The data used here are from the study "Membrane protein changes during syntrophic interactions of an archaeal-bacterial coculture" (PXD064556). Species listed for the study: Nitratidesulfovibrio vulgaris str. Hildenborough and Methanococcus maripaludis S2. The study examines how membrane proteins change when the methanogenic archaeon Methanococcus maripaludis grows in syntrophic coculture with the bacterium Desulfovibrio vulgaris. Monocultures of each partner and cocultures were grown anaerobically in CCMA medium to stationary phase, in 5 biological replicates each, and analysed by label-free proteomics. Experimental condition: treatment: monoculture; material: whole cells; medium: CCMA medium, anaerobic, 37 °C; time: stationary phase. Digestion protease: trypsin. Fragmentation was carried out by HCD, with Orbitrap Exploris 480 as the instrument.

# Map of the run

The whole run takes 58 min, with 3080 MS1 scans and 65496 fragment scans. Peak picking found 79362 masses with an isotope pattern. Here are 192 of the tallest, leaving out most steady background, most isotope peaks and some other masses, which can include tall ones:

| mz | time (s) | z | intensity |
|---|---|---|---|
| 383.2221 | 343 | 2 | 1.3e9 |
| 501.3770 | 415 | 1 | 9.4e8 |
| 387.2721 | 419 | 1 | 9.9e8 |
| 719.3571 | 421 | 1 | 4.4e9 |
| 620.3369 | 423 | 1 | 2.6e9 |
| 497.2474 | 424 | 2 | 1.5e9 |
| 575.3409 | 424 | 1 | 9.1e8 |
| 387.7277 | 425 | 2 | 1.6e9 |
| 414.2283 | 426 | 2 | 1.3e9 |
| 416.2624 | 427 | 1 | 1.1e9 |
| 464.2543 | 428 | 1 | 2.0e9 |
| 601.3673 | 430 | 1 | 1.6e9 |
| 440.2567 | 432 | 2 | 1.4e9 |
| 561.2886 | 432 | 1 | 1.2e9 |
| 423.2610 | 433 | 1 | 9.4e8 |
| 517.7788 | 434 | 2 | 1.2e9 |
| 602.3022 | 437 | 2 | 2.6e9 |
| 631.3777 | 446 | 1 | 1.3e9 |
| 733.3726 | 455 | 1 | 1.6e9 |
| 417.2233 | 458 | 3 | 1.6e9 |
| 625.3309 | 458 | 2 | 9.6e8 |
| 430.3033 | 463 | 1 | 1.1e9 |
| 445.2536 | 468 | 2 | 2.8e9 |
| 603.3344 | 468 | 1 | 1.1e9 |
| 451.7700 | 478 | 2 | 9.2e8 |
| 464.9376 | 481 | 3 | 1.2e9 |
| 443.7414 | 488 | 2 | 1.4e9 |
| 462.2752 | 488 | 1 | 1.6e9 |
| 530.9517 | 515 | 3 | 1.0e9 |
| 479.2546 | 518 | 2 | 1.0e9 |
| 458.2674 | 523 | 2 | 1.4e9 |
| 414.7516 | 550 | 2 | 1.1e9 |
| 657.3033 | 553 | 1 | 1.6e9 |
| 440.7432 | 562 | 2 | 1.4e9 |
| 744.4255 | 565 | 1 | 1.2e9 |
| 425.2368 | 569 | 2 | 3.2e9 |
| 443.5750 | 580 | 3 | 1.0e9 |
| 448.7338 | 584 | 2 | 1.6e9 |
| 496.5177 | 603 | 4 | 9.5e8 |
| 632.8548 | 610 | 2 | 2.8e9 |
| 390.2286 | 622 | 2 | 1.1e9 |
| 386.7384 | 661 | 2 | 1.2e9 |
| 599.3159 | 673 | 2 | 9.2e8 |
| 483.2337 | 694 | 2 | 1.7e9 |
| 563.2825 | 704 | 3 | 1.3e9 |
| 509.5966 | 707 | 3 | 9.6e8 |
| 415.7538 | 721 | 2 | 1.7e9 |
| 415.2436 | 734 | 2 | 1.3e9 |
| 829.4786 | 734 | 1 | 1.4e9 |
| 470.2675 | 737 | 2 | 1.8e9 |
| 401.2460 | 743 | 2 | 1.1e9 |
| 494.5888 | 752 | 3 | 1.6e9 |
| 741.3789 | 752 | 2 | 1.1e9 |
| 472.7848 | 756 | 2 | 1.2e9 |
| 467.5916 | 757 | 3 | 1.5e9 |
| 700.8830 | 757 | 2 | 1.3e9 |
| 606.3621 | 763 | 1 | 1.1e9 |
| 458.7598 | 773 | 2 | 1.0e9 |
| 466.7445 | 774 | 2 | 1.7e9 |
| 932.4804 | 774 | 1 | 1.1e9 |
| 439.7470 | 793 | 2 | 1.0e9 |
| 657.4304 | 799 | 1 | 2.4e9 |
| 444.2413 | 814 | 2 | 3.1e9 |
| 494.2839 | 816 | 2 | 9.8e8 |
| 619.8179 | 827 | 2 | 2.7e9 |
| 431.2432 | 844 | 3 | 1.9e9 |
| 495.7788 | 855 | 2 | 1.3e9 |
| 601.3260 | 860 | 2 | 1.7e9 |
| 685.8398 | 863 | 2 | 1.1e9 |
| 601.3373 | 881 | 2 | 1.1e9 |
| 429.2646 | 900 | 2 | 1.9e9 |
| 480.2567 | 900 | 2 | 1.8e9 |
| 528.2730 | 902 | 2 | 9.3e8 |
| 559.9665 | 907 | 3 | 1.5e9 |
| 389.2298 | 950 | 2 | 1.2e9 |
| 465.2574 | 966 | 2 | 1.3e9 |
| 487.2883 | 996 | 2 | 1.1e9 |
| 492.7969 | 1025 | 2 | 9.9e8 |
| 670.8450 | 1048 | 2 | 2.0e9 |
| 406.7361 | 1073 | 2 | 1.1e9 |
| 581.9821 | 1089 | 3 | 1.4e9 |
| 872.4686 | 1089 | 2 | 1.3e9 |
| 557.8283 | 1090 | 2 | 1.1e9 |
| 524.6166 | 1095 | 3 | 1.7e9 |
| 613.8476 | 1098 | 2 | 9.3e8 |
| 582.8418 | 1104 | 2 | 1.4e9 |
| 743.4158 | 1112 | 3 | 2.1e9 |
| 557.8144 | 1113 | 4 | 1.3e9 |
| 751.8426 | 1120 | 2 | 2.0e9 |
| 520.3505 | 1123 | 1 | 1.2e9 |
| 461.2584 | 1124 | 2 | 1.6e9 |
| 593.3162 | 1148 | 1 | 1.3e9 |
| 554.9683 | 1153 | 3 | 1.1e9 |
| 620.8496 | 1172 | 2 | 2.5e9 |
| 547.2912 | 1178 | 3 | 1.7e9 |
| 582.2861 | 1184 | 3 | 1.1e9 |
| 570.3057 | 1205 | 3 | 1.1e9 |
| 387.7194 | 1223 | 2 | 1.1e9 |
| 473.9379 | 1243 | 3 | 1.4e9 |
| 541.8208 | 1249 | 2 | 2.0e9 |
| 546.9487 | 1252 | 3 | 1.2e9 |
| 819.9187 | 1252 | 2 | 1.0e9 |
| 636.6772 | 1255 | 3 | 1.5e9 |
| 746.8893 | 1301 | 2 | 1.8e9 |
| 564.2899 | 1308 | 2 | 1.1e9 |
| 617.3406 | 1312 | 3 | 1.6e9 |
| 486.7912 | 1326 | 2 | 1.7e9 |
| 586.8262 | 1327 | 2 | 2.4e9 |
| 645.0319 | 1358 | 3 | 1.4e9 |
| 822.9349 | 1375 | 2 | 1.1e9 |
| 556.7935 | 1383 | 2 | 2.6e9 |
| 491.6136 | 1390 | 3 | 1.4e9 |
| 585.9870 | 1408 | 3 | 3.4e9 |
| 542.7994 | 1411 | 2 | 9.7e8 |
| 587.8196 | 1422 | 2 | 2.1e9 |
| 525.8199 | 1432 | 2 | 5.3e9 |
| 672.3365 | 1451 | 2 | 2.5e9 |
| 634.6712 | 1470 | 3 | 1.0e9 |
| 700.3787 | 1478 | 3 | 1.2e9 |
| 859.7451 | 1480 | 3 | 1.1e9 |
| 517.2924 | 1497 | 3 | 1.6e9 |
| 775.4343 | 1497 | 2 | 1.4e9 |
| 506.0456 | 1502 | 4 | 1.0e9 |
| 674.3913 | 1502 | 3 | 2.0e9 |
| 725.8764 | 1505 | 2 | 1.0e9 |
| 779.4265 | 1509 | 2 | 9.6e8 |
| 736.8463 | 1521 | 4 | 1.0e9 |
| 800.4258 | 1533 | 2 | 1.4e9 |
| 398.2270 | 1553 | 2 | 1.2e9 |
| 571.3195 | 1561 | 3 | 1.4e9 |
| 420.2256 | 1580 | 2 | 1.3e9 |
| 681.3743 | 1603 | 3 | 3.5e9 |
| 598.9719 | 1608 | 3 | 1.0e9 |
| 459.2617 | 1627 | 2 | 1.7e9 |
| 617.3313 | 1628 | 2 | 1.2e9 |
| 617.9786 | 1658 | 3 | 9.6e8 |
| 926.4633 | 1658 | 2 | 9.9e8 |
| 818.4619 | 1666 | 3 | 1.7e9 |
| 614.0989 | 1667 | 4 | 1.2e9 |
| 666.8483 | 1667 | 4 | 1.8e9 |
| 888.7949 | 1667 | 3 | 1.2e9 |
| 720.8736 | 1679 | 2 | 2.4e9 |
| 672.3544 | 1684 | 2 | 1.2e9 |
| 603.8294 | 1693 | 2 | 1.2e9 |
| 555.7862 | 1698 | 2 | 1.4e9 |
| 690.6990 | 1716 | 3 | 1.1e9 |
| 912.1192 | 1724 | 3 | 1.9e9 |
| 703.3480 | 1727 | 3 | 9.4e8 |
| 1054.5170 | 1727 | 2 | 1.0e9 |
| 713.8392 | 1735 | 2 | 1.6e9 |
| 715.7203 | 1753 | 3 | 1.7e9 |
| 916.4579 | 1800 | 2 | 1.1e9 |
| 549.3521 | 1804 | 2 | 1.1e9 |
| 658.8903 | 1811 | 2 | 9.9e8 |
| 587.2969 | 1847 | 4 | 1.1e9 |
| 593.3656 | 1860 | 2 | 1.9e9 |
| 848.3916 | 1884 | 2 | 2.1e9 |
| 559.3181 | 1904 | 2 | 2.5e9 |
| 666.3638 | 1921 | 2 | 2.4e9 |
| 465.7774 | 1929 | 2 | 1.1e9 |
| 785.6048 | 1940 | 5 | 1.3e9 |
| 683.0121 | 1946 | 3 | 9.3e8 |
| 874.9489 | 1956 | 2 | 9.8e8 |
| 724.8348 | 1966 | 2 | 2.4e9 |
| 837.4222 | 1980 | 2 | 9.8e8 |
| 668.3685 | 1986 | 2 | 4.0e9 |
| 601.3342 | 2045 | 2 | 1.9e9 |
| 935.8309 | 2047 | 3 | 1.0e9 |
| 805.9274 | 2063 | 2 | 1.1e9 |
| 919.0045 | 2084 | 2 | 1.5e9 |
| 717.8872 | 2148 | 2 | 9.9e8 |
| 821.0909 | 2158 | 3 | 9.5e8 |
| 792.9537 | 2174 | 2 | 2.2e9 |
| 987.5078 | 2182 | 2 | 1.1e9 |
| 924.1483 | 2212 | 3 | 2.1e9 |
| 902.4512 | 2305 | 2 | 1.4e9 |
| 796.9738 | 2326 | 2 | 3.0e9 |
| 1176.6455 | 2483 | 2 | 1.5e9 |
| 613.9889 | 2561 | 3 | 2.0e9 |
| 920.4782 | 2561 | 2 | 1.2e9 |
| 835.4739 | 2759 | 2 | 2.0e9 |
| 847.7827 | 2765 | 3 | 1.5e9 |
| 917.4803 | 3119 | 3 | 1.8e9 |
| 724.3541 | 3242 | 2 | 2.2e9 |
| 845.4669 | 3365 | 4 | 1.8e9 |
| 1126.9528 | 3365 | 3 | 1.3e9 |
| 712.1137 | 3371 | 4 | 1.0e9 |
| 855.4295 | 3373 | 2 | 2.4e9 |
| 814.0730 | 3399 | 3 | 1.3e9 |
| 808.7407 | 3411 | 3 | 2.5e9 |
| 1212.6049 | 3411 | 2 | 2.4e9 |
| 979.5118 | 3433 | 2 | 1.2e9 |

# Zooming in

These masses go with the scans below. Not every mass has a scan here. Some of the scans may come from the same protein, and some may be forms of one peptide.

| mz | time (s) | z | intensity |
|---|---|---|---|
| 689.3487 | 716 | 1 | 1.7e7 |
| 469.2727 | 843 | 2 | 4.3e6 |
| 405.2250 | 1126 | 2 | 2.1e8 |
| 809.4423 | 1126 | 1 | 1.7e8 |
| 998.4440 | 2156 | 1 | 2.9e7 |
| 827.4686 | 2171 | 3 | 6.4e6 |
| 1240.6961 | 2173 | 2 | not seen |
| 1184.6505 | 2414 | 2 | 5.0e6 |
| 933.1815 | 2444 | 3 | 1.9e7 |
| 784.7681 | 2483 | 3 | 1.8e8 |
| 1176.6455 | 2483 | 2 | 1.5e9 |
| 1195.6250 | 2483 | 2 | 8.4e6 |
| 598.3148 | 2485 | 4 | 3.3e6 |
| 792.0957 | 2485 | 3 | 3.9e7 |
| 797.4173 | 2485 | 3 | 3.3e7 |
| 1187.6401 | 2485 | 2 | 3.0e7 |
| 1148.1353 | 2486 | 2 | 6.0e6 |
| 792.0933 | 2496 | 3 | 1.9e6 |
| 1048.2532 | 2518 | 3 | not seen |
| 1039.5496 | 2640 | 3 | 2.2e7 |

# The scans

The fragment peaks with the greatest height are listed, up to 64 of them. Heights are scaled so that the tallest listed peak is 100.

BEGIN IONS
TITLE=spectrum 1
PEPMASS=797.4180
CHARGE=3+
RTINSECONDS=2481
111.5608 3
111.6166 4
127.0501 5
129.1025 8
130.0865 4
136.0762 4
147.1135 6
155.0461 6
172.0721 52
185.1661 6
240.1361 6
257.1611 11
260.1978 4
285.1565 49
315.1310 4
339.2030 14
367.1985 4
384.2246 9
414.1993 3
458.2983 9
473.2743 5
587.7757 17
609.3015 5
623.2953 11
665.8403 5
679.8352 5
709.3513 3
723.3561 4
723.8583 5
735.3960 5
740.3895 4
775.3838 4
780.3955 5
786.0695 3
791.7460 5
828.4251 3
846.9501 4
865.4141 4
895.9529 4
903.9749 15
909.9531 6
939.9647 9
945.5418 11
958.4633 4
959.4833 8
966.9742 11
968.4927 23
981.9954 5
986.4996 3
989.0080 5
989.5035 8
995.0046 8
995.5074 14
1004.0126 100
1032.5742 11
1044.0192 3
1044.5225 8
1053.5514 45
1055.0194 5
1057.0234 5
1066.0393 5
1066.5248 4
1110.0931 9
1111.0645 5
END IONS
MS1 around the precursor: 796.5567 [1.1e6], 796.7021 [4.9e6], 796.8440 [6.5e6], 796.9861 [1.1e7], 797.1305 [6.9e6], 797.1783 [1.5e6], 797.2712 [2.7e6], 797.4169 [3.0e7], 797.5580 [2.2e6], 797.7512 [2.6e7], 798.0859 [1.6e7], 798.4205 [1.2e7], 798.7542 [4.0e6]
Sequence: GNLVAENVPLEAISPLYNPTIK with a calcium ion in place of two protons (+37.947 Da); the site is not settled (90%)
Marked peaks: 129.1025 (y1-H2O), 130.0865 (y1-NH3), 136.0762 (imm. Y), 147.1135 (y1), 155.0461 (b2-NH3), 172.0721 (b2), 257.1611 (a3), 260.1978 (y2), 285.1565 (b3), 315.1310 (internal AEN), 367.1985 (b4-NH3), 384.2246 (b4), 414.1993 (internal VAEN), 458.2983 (y4), 473.2743 (y8^2), 740.3895 (y20^3), 780.3955 (b8-NH3), 791.7460 (prec-NH3^3), 846.9501 (y15^2), 903.9749 (y16^2), 945.5418 (y8), 959.4833 (y17-H2O^2), 968.4927 (y17^2), 995.0046 (y18-H2O^2), 995.5074 (y18-NH3^2), 1004.0126 (y18^2), 1032.5742 (y9), 1053.5514 (y19^2), 1110.0931 (y20^2)

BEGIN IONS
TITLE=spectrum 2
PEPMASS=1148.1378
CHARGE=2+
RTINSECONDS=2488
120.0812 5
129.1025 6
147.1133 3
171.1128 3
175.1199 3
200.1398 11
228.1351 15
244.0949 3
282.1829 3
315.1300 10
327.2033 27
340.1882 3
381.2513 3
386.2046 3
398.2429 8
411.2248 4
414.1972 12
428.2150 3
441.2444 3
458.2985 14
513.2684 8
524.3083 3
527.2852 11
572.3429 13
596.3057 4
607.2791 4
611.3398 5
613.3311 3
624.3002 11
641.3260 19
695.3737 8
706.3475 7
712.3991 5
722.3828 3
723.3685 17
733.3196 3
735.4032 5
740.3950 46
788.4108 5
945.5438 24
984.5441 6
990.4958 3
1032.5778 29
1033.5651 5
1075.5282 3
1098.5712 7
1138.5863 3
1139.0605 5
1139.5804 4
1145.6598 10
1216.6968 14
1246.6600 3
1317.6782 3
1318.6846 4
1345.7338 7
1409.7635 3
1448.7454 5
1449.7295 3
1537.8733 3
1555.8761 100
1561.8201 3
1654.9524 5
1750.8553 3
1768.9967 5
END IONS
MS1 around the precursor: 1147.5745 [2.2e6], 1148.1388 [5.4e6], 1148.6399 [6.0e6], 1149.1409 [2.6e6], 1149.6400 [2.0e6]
Compared with scan 1, the neutral mass is about 94.97 Da lighter. The two peak together, so the shorter may have broken off the longer in the ion source. Recurring here: scan 1's y1, y4, y8 and y9.
Sequence: NLVAENVPLEAISPLYNPTIK (99%)
Marked peaks: 129.1025 (y1-H2O), 147.1133 (y1), 171.1128 (internal VA), 200.1398 (a2), 228.1351 (b2), 244.0949 (internal EN), 315.1300 (internal AEN), 327.2033 (b3), 340.1882 (internal PLE), 398.2429 (b4), 411.2248 (internal PLEA), 414.1972 (internal VAEN), 458.2985 (y4), 524.3083 (internal PLEAI), 527.2852 (b5), 572.3429 (y5), 611.3398 (internal PLEAIS), 613.3311 (a6), 624.3002 (b6-NH3), 641.3260 (b6), 712.3991 (a7), 722.3828 (b7-H2O), 723.3685 (b7-NH3), 735.4032 (y6), 740.3950 (b7), 945.5438 (y8), 1032.5778 (y9), 1145.6598 (y10), 1216.6968 (y11), 1246.6600 (b12-NH3), 1345.7338 (y12), 1537.8733 (y14-H2O), 1555.8761 (y14), 1654.9524 (y15), 1768.9967 (y16)

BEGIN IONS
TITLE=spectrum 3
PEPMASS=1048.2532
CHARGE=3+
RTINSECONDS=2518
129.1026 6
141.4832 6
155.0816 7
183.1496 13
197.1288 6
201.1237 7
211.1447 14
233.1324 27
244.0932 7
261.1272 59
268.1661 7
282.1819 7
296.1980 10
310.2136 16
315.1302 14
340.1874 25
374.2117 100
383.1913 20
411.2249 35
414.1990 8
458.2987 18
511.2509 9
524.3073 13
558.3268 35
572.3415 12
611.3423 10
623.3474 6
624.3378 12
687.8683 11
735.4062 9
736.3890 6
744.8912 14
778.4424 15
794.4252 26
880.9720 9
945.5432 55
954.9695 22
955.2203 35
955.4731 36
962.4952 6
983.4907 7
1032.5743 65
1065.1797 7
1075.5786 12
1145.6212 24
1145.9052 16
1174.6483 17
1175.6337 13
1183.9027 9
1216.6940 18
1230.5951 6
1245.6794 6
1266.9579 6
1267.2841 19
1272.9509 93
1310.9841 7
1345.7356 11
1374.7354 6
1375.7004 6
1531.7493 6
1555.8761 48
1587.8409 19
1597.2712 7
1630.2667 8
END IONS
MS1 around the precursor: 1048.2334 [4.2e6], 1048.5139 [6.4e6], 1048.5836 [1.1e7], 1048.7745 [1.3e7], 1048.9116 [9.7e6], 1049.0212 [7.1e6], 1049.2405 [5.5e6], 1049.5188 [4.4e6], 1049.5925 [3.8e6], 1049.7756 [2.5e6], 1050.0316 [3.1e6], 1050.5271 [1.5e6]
Against scan 2, this peptide measures about 847.48 Da heavier. Shared peaks include that scan's y4, y5, y6, y8, y9, y11, y12 and y14. Shifted by that mass: scan 2's b5 to 1374.7354 (b13 here), b7 to 1587.8409 (b15 here).
Sequence: ISLYDAKGNLVAENVPLEAISPLYNPTIK (90%)
Marked peaks: 129.1026 (y1-H2O), 201.1237 (b2), 296.1980 (b3-H2O), 310.2136 (internal VPL), 315.1302 (internal AEN), 340.1874 (internal PLE), 411.2249 (internal PLEA), 414.1990 (internal VAEN), 458.2987 (y4), 524.3073 (internal PLEAI), 572.3415 (y5), 611.3423 (internal PLEAIS), 623.3474 (b12^2), 687.8683 (b13^2), 735.4062 (y6), 744.8912 (b14^2), 778.4424 (y14^2), 794.4252 (b15^2), 945.5432 (y8), 962.4952 (b9), 1032.5743 (y9), 1075.5786 (b10), 1174.6483 (b11), 1216.6940 (y11), 1245.6794 (b12), 1345.7356 (y12), 1374.7354 (b13), 1555.8761 (y14), 1587.8409 (b15)

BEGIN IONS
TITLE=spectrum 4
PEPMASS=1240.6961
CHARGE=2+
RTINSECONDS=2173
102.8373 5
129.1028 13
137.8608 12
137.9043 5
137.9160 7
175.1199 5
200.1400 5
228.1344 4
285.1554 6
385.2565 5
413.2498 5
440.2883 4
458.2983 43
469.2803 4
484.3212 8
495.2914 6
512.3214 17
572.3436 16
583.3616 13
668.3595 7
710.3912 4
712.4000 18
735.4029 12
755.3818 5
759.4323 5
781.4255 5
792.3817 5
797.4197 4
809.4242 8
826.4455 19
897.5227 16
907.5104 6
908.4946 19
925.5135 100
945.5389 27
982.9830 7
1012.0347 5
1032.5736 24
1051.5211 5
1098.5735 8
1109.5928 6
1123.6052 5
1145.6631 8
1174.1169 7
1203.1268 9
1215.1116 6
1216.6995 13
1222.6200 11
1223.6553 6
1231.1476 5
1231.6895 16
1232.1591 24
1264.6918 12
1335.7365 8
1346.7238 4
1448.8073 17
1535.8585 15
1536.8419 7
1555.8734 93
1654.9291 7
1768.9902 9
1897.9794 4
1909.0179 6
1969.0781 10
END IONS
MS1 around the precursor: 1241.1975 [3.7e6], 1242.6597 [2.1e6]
Against scan 2, the neutral mass is about 185.12 Da heavier. Shared peaks include that scan's y6, y8, y9, y10, y11, y14, y15 and y16. Moved by the same mass: scan 2's b2 to 413.2498 (b4 here), b3 to 512.3214 (b5 here), b4 to 583.3616 (b6 here), b5 to 712.4000 (b7 here), b6 to 826.4455 (b8 here).
Sequence: KGNLVAENVPLEAISPLYNPTIK (99%)
Marked peaks: 129.1028 (y1-H2O), 200.1400 (internal NL-CO), 228.1344 (internal NL), 285.1554 (internal GNL), 385.2565 (a4), 413.2498 (b4), 440.2883 (y4-H2O), 458.2983 (y4), 495.2914 (b5-NH3), 512.3214 (b5), 572.3436 (y5), 583.3616 (b6), 668.3595 (b13^2), 712.4000 (b7), 735.4029 (y6), 759.4323 (b15-H2O^2), 809.4242 (b8-NH3), 826.4455 (b8), 897.5227 (a9), 907.5104 (b9-H2O), 908.4946 (b9-NH3), 925.5135 (b9), 945.5389 (y8), 1012.0347 (b19^2), 1032.5736 (y9), 1145.6631 (y10), 1216.6995 (y11), 1231.6895 (prec-H2O^2), 1232.1591 (prec-NH3^2), 1264.6918 (b12), 1335.7365 (b13), 1448.8073 (b14), 1535.8585 (b15), 1555.8734 (y14), 1654.9291 (y15), 1768.9902 (y16), 1909.0179 (b18), 1969.0781 (y18)

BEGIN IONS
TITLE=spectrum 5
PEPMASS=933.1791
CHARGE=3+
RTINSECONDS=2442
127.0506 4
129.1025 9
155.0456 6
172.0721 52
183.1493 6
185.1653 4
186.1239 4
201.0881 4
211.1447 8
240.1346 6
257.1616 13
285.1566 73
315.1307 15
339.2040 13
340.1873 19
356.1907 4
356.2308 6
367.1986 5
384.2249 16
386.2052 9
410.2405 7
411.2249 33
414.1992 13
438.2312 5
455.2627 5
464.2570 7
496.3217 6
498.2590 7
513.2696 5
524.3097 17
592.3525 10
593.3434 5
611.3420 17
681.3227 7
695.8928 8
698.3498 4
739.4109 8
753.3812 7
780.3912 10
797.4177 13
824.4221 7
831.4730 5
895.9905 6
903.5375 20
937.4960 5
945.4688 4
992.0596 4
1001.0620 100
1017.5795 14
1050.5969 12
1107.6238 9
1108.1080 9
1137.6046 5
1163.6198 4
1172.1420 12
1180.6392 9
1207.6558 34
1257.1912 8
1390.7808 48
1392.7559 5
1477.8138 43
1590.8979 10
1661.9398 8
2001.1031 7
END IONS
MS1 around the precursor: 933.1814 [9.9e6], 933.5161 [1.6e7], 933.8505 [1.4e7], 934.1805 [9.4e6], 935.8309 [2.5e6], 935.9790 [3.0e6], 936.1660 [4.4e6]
Compared with scan 1, this peptide measures about 407.28 Da heavier. The peaks in common include that scan's b2, b3 and b4. Shifted by that mass, divided by the ion's charge: that scan's y15^2 to 1050.5969 (y19^2 here), y16^2 to 1107.6238 (y20^2 here), y17^2 to 1172.1420 (y21^2 here), y19^2 to 1257.1912 (y23^2 here).
Sequence: GNLVAENVPLEAISPLYNPTIKSMVK (99%)
Marked peaks: 129.1025 (y1-H2O), 155.0456 (b2-NH3), 172.0721 (b2), 183.1493 (internal PL-CO), 201.0881 (internal AE), 211.1447 (internal PL), 257.1616 (a3), 285.1566 (b3), 315.1307 (internal AEN), 340.1873 (internal PLE), 356.2308 (a4), 367.1986 (b4-NH3), 384.2249 (b4), 411.2249 (internal PLEA), 414.1992 (internal VAEN), 455.2627 (b5), 464.2570 (y4), 524.3097 (internal PLEAI), 592.3525 (y5), 611.3420 (internal PLEAIS), 681.3227 (b7-NH3), 695.8928 (y12^2), 698.3498 (b7), 739.4109 (y13^2), 780.3912 (b8-NH3), 797.4177 (b8), 831.4730 (y15^2), 895.9905 (y16^2), 903.5375 (y8), 992.0596 (y18-H2O^2), 1001.0620 (y18^2), 1017.5795 (y9), 1050.5969 (y19^2), 1107.6238 (y20^2), 1163.6198 (y10-NH3), 1172.1420 (y21^2), 1180.6392 (y10), 1257.1912 (y23^2), 1390.7808 (y12), 1477.8138 (y13), 1590.8979 (y14), 1661.9398 (y15), 2001.1031 (y18)

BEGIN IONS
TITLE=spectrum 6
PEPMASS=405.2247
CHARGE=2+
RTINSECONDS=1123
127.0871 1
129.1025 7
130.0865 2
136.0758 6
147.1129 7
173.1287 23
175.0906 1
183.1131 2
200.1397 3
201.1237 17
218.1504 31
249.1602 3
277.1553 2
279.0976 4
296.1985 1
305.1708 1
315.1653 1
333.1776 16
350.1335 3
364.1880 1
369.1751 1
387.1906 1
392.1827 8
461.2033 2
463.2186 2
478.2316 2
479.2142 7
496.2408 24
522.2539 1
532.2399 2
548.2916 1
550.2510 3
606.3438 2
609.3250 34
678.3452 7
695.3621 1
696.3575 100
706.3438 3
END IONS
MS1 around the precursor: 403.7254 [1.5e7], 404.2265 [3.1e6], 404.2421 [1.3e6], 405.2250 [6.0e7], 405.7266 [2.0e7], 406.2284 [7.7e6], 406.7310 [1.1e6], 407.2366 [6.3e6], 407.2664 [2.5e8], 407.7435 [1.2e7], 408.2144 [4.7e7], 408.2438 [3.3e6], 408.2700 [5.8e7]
Sequence: ISLYDAK (99%)
Marked peaks: 129.1025 (y1-H2O), 130.0865 (y1-NH3), 136.0758 (imm. Y), 147.1129 (y1), 173.1287 (a2), 183.1131 (b2-H2O), 200.1397 (y2-H2O), 201.1237 (b2), 218.1504 (y2), 249.1602 (internal LY-CO), 277.1553 (internal LY), 279.0976 (internal YD), 296.1985 (b3-H2O), 315.1653 (y3-H2O), 333.1776 (y3), 350.1335 (internal YDA), 364.1880 (internal SLY), 392.1827 (internal LYD), 463.2186 (internal LYDA), 478.2316 (y4-H2O), 479.2142 (y4-NH3), 496.2408 (y4), 609.3250 (y5), 678.3452 (y6-H2O), 696.3575 (y6)

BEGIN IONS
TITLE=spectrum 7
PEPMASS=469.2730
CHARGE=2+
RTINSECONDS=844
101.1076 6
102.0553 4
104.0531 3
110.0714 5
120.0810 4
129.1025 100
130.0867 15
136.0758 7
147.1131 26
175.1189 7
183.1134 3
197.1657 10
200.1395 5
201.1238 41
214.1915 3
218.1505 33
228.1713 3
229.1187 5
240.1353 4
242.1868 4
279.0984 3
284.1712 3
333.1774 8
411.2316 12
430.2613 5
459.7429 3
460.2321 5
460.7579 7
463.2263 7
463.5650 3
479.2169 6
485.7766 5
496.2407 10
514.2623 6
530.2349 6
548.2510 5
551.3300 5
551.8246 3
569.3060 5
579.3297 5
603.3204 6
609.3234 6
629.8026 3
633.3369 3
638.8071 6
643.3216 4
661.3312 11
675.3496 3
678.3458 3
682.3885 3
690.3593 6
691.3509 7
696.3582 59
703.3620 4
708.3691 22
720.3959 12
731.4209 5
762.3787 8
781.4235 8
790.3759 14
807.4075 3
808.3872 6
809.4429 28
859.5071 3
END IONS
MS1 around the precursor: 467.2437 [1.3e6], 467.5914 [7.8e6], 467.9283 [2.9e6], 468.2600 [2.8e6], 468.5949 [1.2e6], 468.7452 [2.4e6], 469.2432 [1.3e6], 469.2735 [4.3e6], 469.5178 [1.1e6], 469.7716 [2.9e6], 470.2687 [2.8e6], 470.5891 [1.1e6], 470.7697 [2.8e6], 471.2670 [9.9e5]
Against scan 6, the neutral mass is about 128.10 Da heavier. Recurring here: that scan's y1, y2, y3, y4, y5 and y6.
Sequence: KISLYDAK (99%)
Marked peaks: 101.1076 (a1), 129.1025 (y1-H2O), 130.0867 (y1-NH3), 136.0758 (imm. Y), 147.1131 (y1), 200.1395 (y2-H2O), 201.1238 (y2-NH3), 214.1915 (a2), 218.1505 (y2), 242.1868 (b2), 279.0984 (internal YD), 333.1774 (y3), 460.7579 (prec-NH3^2), 479.2169 (y4-NH3), 496.2407 (y4), 609.3234 (y5), 678.3458 (y6-H2O), 696.3582 (y6), 703.3620 (b6-NH3), 720.3959 (b6), 809.4429 (y7)

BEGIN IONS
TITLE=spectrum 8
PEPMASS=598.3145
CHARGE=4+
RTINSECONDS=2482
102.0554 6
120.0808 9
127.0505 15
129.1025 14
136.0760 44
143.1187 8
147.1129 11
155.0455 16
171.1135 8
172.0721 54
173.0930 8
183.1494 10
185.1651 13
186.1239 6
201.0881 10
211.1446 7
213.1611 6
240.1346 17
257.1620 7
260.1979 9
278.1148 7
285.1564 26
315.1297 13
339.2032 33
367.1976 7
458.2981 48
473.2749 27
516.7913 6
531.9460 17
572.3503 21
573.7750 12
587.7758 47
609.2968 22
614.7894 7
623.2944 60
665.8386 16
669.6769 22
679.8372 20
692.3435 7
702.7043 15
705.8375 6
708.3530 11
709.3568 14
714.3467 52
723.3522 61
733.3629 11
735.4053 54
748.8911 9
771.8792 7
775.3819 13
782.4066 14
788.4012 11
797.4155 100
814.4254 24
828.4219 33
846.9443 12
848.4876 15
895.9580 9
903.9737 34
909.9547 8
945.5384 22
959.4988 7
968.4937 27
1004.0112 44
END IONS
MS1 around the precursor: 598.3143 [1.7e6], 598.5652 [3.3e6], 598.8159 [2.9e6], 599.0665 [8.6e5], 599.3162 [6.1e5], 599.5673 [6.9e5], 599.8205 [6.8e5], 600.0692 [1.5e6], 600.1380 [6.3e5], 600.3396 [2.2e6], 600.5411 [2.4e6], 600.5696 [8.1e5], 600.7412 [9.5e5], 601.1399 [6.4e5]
The same neutral mass as scan 1, at another charge and at about the same time. Shared peaks include that scan's y2, y4, y8, y8^2, y15^2, y16^2, y17^2 and y18^2.
Sequence: GNLVAENVPLEAISPLYNPTIK with a calcium ion in place of two protons (+37.947 Da); the site is not settled (90%)
Marked peaks: 102.0554 (imm. E), 129.1025 (y1-H2O), 136.0760 (imm. Y), 143.1187 (internal VA-CO), 147.1129 (y1), 155.0455 (b2-NH3), 171.1135 (internal VA), 172.0721 (b2), 173.0930 (internal AE-CO), 183.1494 (internal PL-CO), 185.1651 (internal LV-CO), 201.0881 (internal AE), 211.1446 (internal PL), 213.1611 (internal LV), 257.1620 (a3), 260.1979 (y2), 278.1148 (internal YN), 285.1564 (b3), 315.1297 (internal AEN), 367.1976 (b4-NH3), 458.2981 (y4), 473.2749 (y8^2), 516.7913 (y9^2), 692.3435 (y12^2), 735.4053 (y6), 748.8911 (y13^2), 788.4012 (y14-H2O^2), 797.4155 (b8), 846.9443 (y15^2), 848.4876 (y7), 903.9737 (y16^2), 945.5384 (y8), 959.4988 (y17-H2O^2), 968.4937 (y17^2), 1004.0112 (y18^2)

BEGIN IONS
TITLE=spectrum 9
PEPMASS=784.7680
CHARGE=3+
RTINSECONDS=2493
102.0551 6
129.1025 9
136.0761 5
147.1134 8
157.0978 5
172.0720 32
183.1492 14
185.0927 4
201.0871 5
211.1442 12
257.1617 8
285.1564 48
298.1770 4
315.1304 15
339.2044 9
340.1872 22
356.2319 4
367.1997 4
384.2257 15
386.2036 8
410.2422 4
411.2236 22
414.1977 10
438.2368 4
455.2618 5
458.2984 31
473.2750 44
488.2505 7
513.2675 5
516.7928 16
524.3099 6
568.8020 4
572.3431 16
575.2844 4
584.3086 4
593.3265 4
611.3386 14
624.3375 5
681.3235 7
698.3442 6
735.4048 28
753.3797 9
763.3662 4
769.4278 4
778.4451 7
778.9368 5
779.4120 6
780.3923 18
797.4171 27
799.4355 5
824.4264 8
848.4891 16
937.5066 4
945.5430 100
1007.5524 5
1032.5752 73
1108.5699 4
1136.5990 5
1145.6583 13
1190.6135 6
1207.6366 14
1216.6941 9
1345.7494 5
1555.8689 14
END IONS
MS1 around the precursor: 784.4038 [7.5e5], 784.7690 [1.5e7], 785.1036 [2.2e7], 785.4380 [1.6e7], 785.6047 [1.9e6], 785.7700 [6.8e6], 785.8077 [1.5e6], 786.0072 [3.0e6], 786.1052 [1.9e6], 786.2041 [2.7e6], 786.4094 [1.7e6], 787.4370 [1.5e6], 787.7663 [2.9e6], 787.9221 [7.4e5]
Relative to scan 8, this peptide measures about 37.95 Da lighter. Recurring here: scan 8's b8, y1, y4, y6, y7, y8, y8^2 and y9^2.
Sequence: GNLVAENVPLEAISPLYNPTIK (99%)
Marked peaks: 102.0551 (imm. E), 129.1025 (y1-H2O), 136.0761 (imm. Y), 147.1134 (y1), 157.0978 (internal SP-CO), 172.0720 (b2), 183.1492 (internal PL-CO), 185.0927 (internal SP), 201.0871 (internal AE), 211.1442 (internal PL), 257.1617 (a3), 285.1564 (b3), 298.1770 (internal ISP), 315.1304 (internal AEN), 340.1872 (internal PLE), 356.2319 (a4), 367.1997 (b4-NH3), 384.2257 (b4), 411.2236 (internal PLEA), 414.1977 (internal VAEN), 438.2368 (b5-NH3), 455.2618 (b5), 458.2984 (y4), 473.2750 (y8^2), 488.2505 (internal PLYN), 516.7928 (y9^2), 524.3099 (internal PLEAI), 572.3431 (y5), 584.3086 (b6), 611.3386 (internal PLEAIS), 681.3235 (b7-NH3), 698.3442 (b7), 735.4048 (y6), 778.4451 (y14^2), 779.4120 (b8-H2O), 780.3923 (b8-NH3), 797.4171 (b8), 848.4891 (y7), 945.5430 (y8), 1007.5524 (b10), 1032.5752 (y9), 1136.5990 (b11), 1145.6583 (y10), 1190.6135 (b12-NH3), 1207.6366 (b12), 1216.6941 (y11), 1345.7494 (y12), 1555.8689 (y14)

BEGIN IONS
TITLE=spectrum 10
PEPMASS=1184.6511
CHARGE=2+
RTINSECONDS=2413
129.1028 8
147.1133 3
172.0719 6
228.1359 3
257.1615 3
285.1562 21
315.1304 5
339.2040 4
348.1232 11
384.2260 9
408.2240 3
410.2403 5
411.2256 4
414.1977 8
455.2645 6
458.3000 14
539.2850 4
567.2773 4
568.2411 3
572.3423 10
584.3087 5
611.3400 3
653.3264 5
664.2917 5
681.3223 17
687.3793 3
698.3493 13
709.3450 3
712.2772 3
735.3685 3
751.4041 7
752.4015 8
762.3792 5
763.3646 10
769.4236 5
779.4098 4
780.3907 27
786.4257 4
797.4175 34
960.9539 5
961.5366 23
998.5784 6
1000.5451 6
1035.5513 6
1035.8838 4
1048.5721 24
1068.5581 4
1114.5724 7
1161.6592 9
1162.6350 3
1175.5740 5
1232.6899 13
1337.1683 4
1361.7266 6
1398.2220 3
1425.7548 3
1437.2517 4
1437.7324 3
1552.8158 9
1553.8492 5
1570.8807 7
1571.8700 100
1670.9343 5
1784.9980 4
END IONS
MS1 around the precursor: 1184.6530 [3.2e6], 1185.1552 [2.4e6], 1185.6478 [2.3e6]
Sequence: GNLVAENVPLEAISP(ox)LYNPTIK (45%)
Marked peaks: 129.1028 (y1-H2O), 147.1133 (y1), 172.0719 (b2), 228.1359 (internal NL), 257.1615 (a3), 285.1562 (b3), 315.1304 (internal AEN), 384.2260 (b4), 411.2256 (internal PLEA), 414.1977 (internal VAEN), 455.2645 (b5), 458.3000 (y4), 567.2773 (b6-NH3), 572.3423 (y5), 584.3087 (b6), 611.3400 (internal PLEAIS), 681.3223 (b7-NH3), 698.3493 (b7), 769.4236 (a8), 779.4098 (b8-H2O), 780.3907 (b8-NH3), 797.4175 (b8), 961.5366 (y8), 1048.5721 (y9), 1161.6592 (y10), 1232.6899 (y11), 1361.7266 (y12), 1553.8492 (y14-H2O), 1571.8700 (y14), 1670.9343 (y15), 1784.9980 (y16)

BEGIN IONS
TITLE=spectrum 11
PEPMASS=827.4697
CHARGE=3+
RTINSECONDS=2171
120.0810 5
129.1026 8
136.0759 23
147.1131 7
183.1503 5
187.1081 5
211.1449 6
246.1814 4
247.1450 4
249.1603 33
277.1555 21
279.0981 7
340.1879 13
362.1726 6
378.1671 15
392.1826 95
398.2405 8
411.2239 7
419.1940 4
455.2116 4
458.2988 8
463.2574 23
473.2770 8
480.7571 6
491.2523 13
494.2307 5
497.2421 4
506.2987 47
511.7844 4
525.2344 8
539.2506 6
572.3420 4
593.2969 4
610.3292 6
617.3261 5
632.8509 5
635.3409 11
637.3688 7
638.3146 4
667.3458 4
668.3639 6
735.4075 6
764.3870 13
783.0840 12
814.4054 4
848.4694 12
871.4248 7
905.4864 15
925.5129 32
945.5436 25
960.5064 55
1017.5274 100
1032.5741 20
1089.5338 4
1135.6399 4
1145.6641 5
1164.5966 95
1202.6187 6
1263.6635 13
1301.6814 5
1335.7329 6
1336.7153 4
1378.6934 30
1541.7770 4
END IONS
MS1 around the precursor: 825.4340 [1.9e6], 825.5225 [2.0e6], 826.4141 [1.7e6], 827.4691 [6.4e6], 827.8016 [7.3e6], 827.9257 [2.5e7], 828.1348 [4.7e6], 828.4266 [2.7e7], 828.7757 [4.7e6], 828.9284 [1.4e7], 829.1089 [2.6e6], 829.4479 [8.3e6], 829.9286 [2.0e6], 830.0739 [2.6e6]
The same neutral mass as scan 4, in a different charge state and at about the same time. Recurring here: that scan's b13, b13^2, y4, y5, y6, y8, y9 and y10.
Sequence: KGNLVAENVPLEAISPLYNPTIK (99%)
Marked peaks: 129.1026 (y1-H2O), 136.0759 (imm. Y), 147.1131 (y1), 458.2988 (y4), 463.2574 (b9^2), 473.2770 (y8^2), 511.7844 (b10^2), 572.3420 (y5), 632.8509 (b12^2), 668.3639 (b13^2), 735.4075 (y6), 925.5129 (b9), 945.5436 (y8), 1032.5741 (y9), 1135.6399 (b11), 1145.6641 (y10), 1335.7329 (b13)

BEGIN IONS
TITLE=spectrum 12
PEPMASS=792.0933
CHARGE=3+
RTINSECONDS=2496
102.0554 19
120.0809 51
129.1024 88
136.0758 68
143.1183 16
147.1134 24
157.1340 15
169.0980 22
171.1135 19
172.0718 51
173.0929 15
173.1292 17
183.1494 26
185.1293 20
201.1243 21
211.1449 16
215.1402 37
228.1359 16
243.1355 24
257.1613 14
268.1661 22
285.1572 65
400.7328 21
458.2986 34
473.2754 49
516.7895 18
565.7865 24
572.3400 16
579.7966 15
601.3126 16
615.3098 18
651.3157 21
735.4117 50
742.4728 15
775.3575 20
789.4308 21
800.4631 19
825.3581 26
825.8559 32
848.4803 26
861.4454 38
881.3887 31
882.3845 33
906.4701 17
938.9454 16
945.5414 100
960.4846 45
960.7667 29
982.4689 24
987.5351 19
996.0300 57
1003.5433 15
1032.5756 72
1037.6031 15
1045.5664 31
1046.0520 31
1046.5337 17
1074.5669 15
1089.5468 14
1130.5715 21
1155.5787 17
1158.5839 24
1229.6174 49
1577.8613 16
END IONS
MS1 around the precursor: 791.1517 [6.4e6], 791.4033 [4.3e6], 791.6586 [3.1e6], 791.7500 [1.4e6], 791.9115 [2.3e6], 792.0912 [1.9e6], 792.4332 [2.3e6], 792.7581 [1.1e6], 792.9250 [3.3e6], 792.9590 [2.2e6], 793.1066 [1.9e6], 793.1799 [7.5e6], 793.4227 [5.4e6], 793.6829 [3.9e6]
Relative to scan 9, this peptide measures about 21.98 Da heavier. Recurring here: scan 9's y4, y5, y6, y7, y8, y8^2, y9 and y9^2. Moved by the same mass, divided by the ion's charge: that scan's b11 to 1158.5839, b12 to 1229.6174, y14 to 1577.8613, y14^2 to 789.4308.
Sequence: GNLVAENVPLEAISPLYNPTIK with a sodium ion in place of a proton (+21.982 Da) (unlocalised) (90%)
Marked peaks: 102.0554 (imm. E), 129.1024 (y1-H2O), 136.0758 (imm. Y), 143.1183 (internal VA-CO), 147.1134 (y1), 157.1340 (internal AI-CO), 171.1135 (internal VA), 172.0718 (b2), 173.1292 (internal IS-CO), 183.1494 (internal PL-CO), 185.1293 (internal AI), 201.1243 (internal IS), 211.1449 (internal PL), 215.1402 (internal TI), 228.1359 (internal NL), 257.1613 (a3), 285.1572 (b3), 458.2986 (y4), 473.2754 (y8^2), 516.7895 (y9^2), 572.3400 (y5), 735.4117 (y6), 789.4308 (y14^2), 848.4803 (y7), 945.5414 (y8), 996.0300 (y18^2), 1032.5756 (y9), 1045.5664 (y19^2), 1158.5839 (b11), 1229.6174 (b12), 1577.8613 (y14)

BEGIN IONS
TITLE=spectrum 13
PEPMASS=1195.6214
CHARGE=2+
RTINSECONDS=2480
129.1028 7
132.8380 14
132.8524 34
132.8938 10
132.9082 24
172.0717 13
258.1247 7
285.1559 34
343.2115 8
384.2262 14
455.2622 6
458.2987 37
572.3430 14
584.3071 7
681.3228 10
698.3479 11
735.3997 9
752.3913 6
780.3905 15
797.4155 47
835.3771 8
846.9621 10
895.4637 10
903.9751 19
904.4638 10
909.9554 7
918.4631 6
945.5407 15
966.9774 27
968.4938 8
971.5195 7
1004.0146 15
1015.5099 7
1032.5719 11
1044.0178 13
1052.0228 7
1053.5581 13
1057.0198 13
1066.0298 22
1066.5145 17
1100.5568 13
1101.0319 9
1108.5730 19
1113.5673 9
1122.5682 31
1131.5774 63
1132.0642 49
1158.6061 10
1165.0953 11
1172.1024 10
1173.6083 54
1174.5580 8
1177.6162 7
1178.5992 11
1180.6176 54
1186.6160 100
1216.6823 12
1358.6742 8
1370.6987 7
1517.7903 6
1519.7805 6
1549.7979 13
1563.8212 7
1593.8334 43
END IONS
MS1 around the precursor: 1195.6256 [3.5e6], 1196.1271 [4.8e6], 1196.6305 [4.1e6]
Same neutral mass as scan 8, in a different charge state and at about the same time. The peaks in common include that scan's b8, y4, y6, y8, y15^2, y16^2, y17^2 and y18^2.
Sequence: GNLVAENVPLEAISPLYNPTIK with a calcium ion in place of two protons (+37.947 Da); the site is not settled (90%)
Marked peaks: 129.1028 (y1-H2O), 172.0717 (b2), 285.1559 (b3), 384.2262 (b4), 455.2622 (b5), 458.2987 (y4), 572.3430 (y5), 584.3071 (b6), 681.3228 (b7-NH3), 698.3479 (b7), 735.3997 (y6), 780.3905 (b8-NH3), 797.4155 (b8), 846.9621 (y15^2), 895.4637 (y16-NH3^2), 903.9751 (y16^2), 945.5407 (y8), 968.4938 (y17^2), 1004.0146 (y18^2), 1032.5719 (y9), 1053.5581 (y19^2), 1158.6061 (y21-NH3^2), 1174.5580 (b11), 1186.6160 (prec-H2O^2), 1216.6823 (y11), 1358.6742 (b13), 1593.8334 (y14)

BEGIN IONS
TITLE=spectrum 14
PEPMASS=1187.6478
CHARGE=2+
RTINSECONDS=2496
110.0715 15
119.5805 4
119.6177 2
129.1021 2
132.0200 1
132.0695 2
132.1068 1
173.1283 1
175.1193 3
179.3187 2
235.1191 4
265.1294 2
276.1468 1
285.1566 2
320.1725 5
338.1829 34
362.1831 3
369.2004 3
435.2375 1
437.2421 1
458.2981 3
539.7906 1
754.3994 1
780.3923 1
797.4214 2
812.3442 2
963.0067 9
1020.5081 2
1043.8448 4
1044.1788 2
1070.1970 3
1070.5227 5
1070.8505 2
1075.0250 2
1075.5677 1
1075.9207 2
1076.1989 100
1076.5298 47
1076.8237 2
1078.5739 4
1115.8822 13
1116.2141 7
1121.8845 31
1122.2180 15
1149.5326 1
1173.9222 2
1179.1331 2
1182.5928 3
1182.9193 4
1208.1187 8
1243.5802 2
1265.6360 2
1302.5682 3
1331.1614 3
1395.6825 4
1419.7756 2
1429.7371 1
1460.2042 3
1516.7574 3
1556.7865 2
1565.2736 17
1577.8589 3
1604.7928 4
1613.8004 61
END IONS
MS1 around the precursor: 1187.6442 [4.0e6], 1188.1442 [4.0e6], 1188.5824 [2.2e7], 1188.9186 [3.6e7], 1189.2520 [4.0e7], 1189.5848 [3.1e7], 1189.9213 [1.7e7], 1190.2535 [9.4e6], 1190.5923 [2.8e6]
Sequence: none found

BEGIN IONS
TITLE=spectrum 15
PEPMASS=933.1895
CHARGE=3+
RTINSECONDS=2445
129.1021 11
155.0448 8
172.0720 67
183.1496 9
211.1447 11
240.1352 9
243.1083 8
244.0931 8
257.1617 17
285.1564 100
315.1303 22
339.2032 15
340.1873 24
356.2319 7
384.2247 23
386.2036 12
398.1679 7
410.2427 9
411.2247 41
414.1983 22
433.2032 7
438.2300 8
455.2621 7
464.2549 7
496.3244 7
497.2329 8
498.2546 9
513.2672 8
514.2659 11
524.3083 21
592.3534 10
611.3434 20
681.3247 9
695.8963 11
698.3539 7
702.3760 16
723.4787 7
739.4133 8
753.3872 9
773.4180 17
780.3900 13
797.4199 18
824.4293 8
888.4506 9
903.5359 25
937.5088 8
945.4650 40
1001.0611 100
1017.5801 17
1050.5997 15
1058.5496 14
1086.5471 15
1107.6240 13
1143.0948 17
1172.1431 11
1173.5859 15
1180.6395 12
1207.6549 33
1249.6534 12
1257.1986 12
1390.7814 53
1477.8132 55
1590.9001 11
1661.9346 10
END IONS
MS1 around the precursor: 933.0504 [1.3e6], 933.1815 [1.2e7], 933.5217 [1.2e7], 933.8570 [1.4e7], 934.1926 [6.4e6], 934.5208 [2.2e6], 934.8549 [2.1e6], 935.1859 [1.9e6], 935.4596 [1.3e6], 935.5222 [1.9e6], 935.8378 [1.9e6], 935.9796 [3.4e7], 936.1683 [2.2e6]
Same precursor as scan 5 and at about the same time. The peaks in common include that scan's y13^2, y14, y15, y18^2, y19^2, y20^2, y21^2 and y23^2.
Sequence: GNLVAENVPLEAISPLYNPTIKSMVK (90%)
Marked peaks: 129.1021 (y1-H2O), 155.0448 (b2-NH3), 172.0720 (b2), 183.1496 (internal PL-CO), 211.1447 (internal PL), 244.0931 (internal EN), 257.1617 (a3), 285.1564 (b3), 315.1303 (internal AEN), 340.1873 (internal PLE), 356.2319 (a4), 384.2247 (b4), 411.2247 (internal PLEA), 414.1983 (internal VAEN), 438.2300 (b5-NH3), 455.2621 (b5), 464.2549 (y4), 524.3083 (internal PLEAI), 592.3534 (y5), 611.3434 (internal PLEAIS), 681.3247 (b7-NH3), 695.8963 (y12^2), 698.3539 (b7), 739.4133 (y13^2), 780.3900 (b8-NH3), 797.4199 (b8), 903.5359 (y8), 1001.0611 (y18^2), 1017.5801 (y9), 1050.5997 (y19^2), 1107.6240 (y20^2), 1172.1431 (y21^2), 1180.6395 (y10), 1257.1986 (y23^2), 1390.7814 (y12), 1477.8132 (y13), 1590.9001 (y14), 1661.9346 (y15)

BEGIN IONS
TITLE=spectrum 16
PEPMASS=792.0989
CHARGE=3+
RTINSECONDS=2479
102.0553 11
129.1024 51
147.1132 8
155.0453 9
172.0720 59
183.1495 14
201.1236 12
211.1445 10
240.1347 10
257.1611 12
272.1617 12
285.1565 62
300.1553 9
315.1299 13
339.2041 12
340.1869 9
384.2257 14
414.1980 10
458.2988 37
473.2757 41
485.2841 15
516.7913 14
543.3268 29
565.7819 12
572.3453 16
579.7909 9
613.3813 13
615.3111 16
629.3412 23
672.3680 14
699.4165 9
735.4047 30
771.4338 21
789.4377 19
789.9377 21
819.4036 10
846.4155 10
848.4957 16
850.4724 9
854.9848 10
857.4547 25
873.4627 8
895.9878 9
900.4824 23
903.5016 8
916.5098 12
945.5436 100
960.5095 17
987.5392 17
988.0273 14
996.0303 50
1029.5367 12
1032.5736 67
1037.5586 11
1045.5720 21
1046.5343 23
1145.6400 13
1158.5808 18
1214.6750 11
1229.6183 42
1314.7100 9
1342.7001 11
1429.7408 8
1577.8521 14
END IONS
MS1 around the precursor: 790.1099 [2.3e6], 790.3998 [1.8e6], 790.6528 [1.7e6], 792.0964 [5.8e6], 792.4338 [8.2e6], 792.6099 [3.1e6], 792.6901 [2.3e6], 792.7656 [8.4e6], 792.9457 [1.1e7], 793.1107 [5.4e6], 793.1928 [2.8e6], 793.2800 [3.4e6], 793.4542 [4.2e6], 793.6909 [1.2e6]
Same precursor as scan 12 and at about the same time. Recurring here: that scan's y8, y8^2, y9, y9^2, y14, y14^2, y18^2 and y19^2.
Sequence: GNLVAENVPLEAISPLYNPTIK and a sodium ion in place of a proton (+21.982 Da), position not fixed by the fragments (90%)
Marked peaks: 102.0553 (imm. E), 129.1024 (y1-H2O), 147.1132 (y1), 155.0453 (b2-NH3), 172.0720 (b2), 183.1495 (internal PL-CO), 201.1236 (internal IS), 211.1445 (internal PL), 257.1611 (a3), 272.1617 (internal AIS), 285.1565 (b3), 300.1553 (internal VAE), 315.1299 (internal AEN), 384.2257 (b4), 414.1980 (internal VAEN), 458.2988 (y4), 473.2757 (y8^2), 516.7913 (y9^2), 572.3453 (y5), 735.4047 (y6), 789.4377 (y14^2), 789.9377 (y14^2 M+1), 848.4957 (y7), 895.9878 (y16^2), 945.5436 (y8), 960.5095 (y17^2), 996.0303 (y18^2), 1032.5736 (y9), 1045.5720 (y19^2), 1158.5808 (b11), 1229.6183 (b12), 1314.7100 (a13), 1342.7001 (b13), 1429.7408 (b14), 1577.8521 (y14)

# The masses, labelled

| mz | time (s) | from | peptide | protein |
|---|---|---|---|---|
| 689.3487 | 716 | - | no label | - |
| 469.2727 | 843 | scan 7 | KISLYDAK | mcrB |
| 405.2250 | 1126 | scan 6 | ISLYDAK | mcrB |
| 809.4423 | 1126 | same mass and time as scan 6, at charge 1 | ISLYDAK | mcrB |
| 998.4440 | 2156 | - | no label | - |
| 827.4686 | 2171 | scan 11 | KGNLVAENVPLEAISPLYNPTIK | mcrB |
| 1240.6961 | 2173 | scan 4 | KGNLVAENVPLEAISPLYNPTIK | mcrB |
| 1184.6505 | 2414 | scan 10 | GNLVAENVPLEAISP(ox)LYNPTIK (only a guess) | mcrB, if the peptide is right |
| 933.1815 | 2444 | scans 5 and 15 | GNLVAENVPLEAISPLYNPTIKSMVK | mcrB |
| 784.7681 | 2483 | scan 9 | GNLVAENVPLEAISPLYNPTIK | mcrB |
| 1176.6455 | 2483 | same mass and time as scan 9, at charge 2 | GNLVAENVPLEAISPLYNPTIK | mcrB |
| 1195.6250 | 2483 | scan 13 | GNLVAENVPLEAISPLYNPTIK with a calcium ion in place of two protons (+37.947 Da) (unlocalised) | mcrB |
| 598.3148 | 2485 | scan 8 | GNLVAENVPLEAISPLYNPTIK plus a calcium ion in place of two protons (+37.947 Da), site not determined | mcrB |
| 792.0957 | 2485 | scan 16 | GNLVAENVPLEAISPLYNPTIK with a sodium ion in place of a proton (+21.982 Da) (unlocalised) | mcrB |
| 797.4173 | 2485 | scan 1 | GNLVAENVPLEAISPLYNPTIK with a calcium ion in place of two protons (+37.947 Da); the site is not settled | mcrB |
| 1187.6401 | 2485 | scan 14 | no label | - |
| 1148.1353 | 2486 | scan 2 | NLVAENVPLEAISPLYNPTIK | mcrB |
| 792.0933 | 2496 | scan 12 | GNLVAENVPLEAISPLYNPTIK with a sodium ion in place of a proton (+21.982 Da); the site is not settled | mcrB |
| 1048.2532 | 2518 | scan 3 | ISLYDAKGNLVAENVPLEAISPLYNPTIK | mcrB |
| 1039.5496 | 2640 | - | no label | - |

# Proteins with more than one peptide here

- Scans 1, 2, 3, 4, 5, 6, 7, 8, 9, 11, 12, 13, 15 and 16: 7 peptides of Methyl-coenzyme M reductase subunit beta (mcrB, Q6LWZ9). These scans cover residues 7-40 of its 443 residues. Scan 10 may belong here too.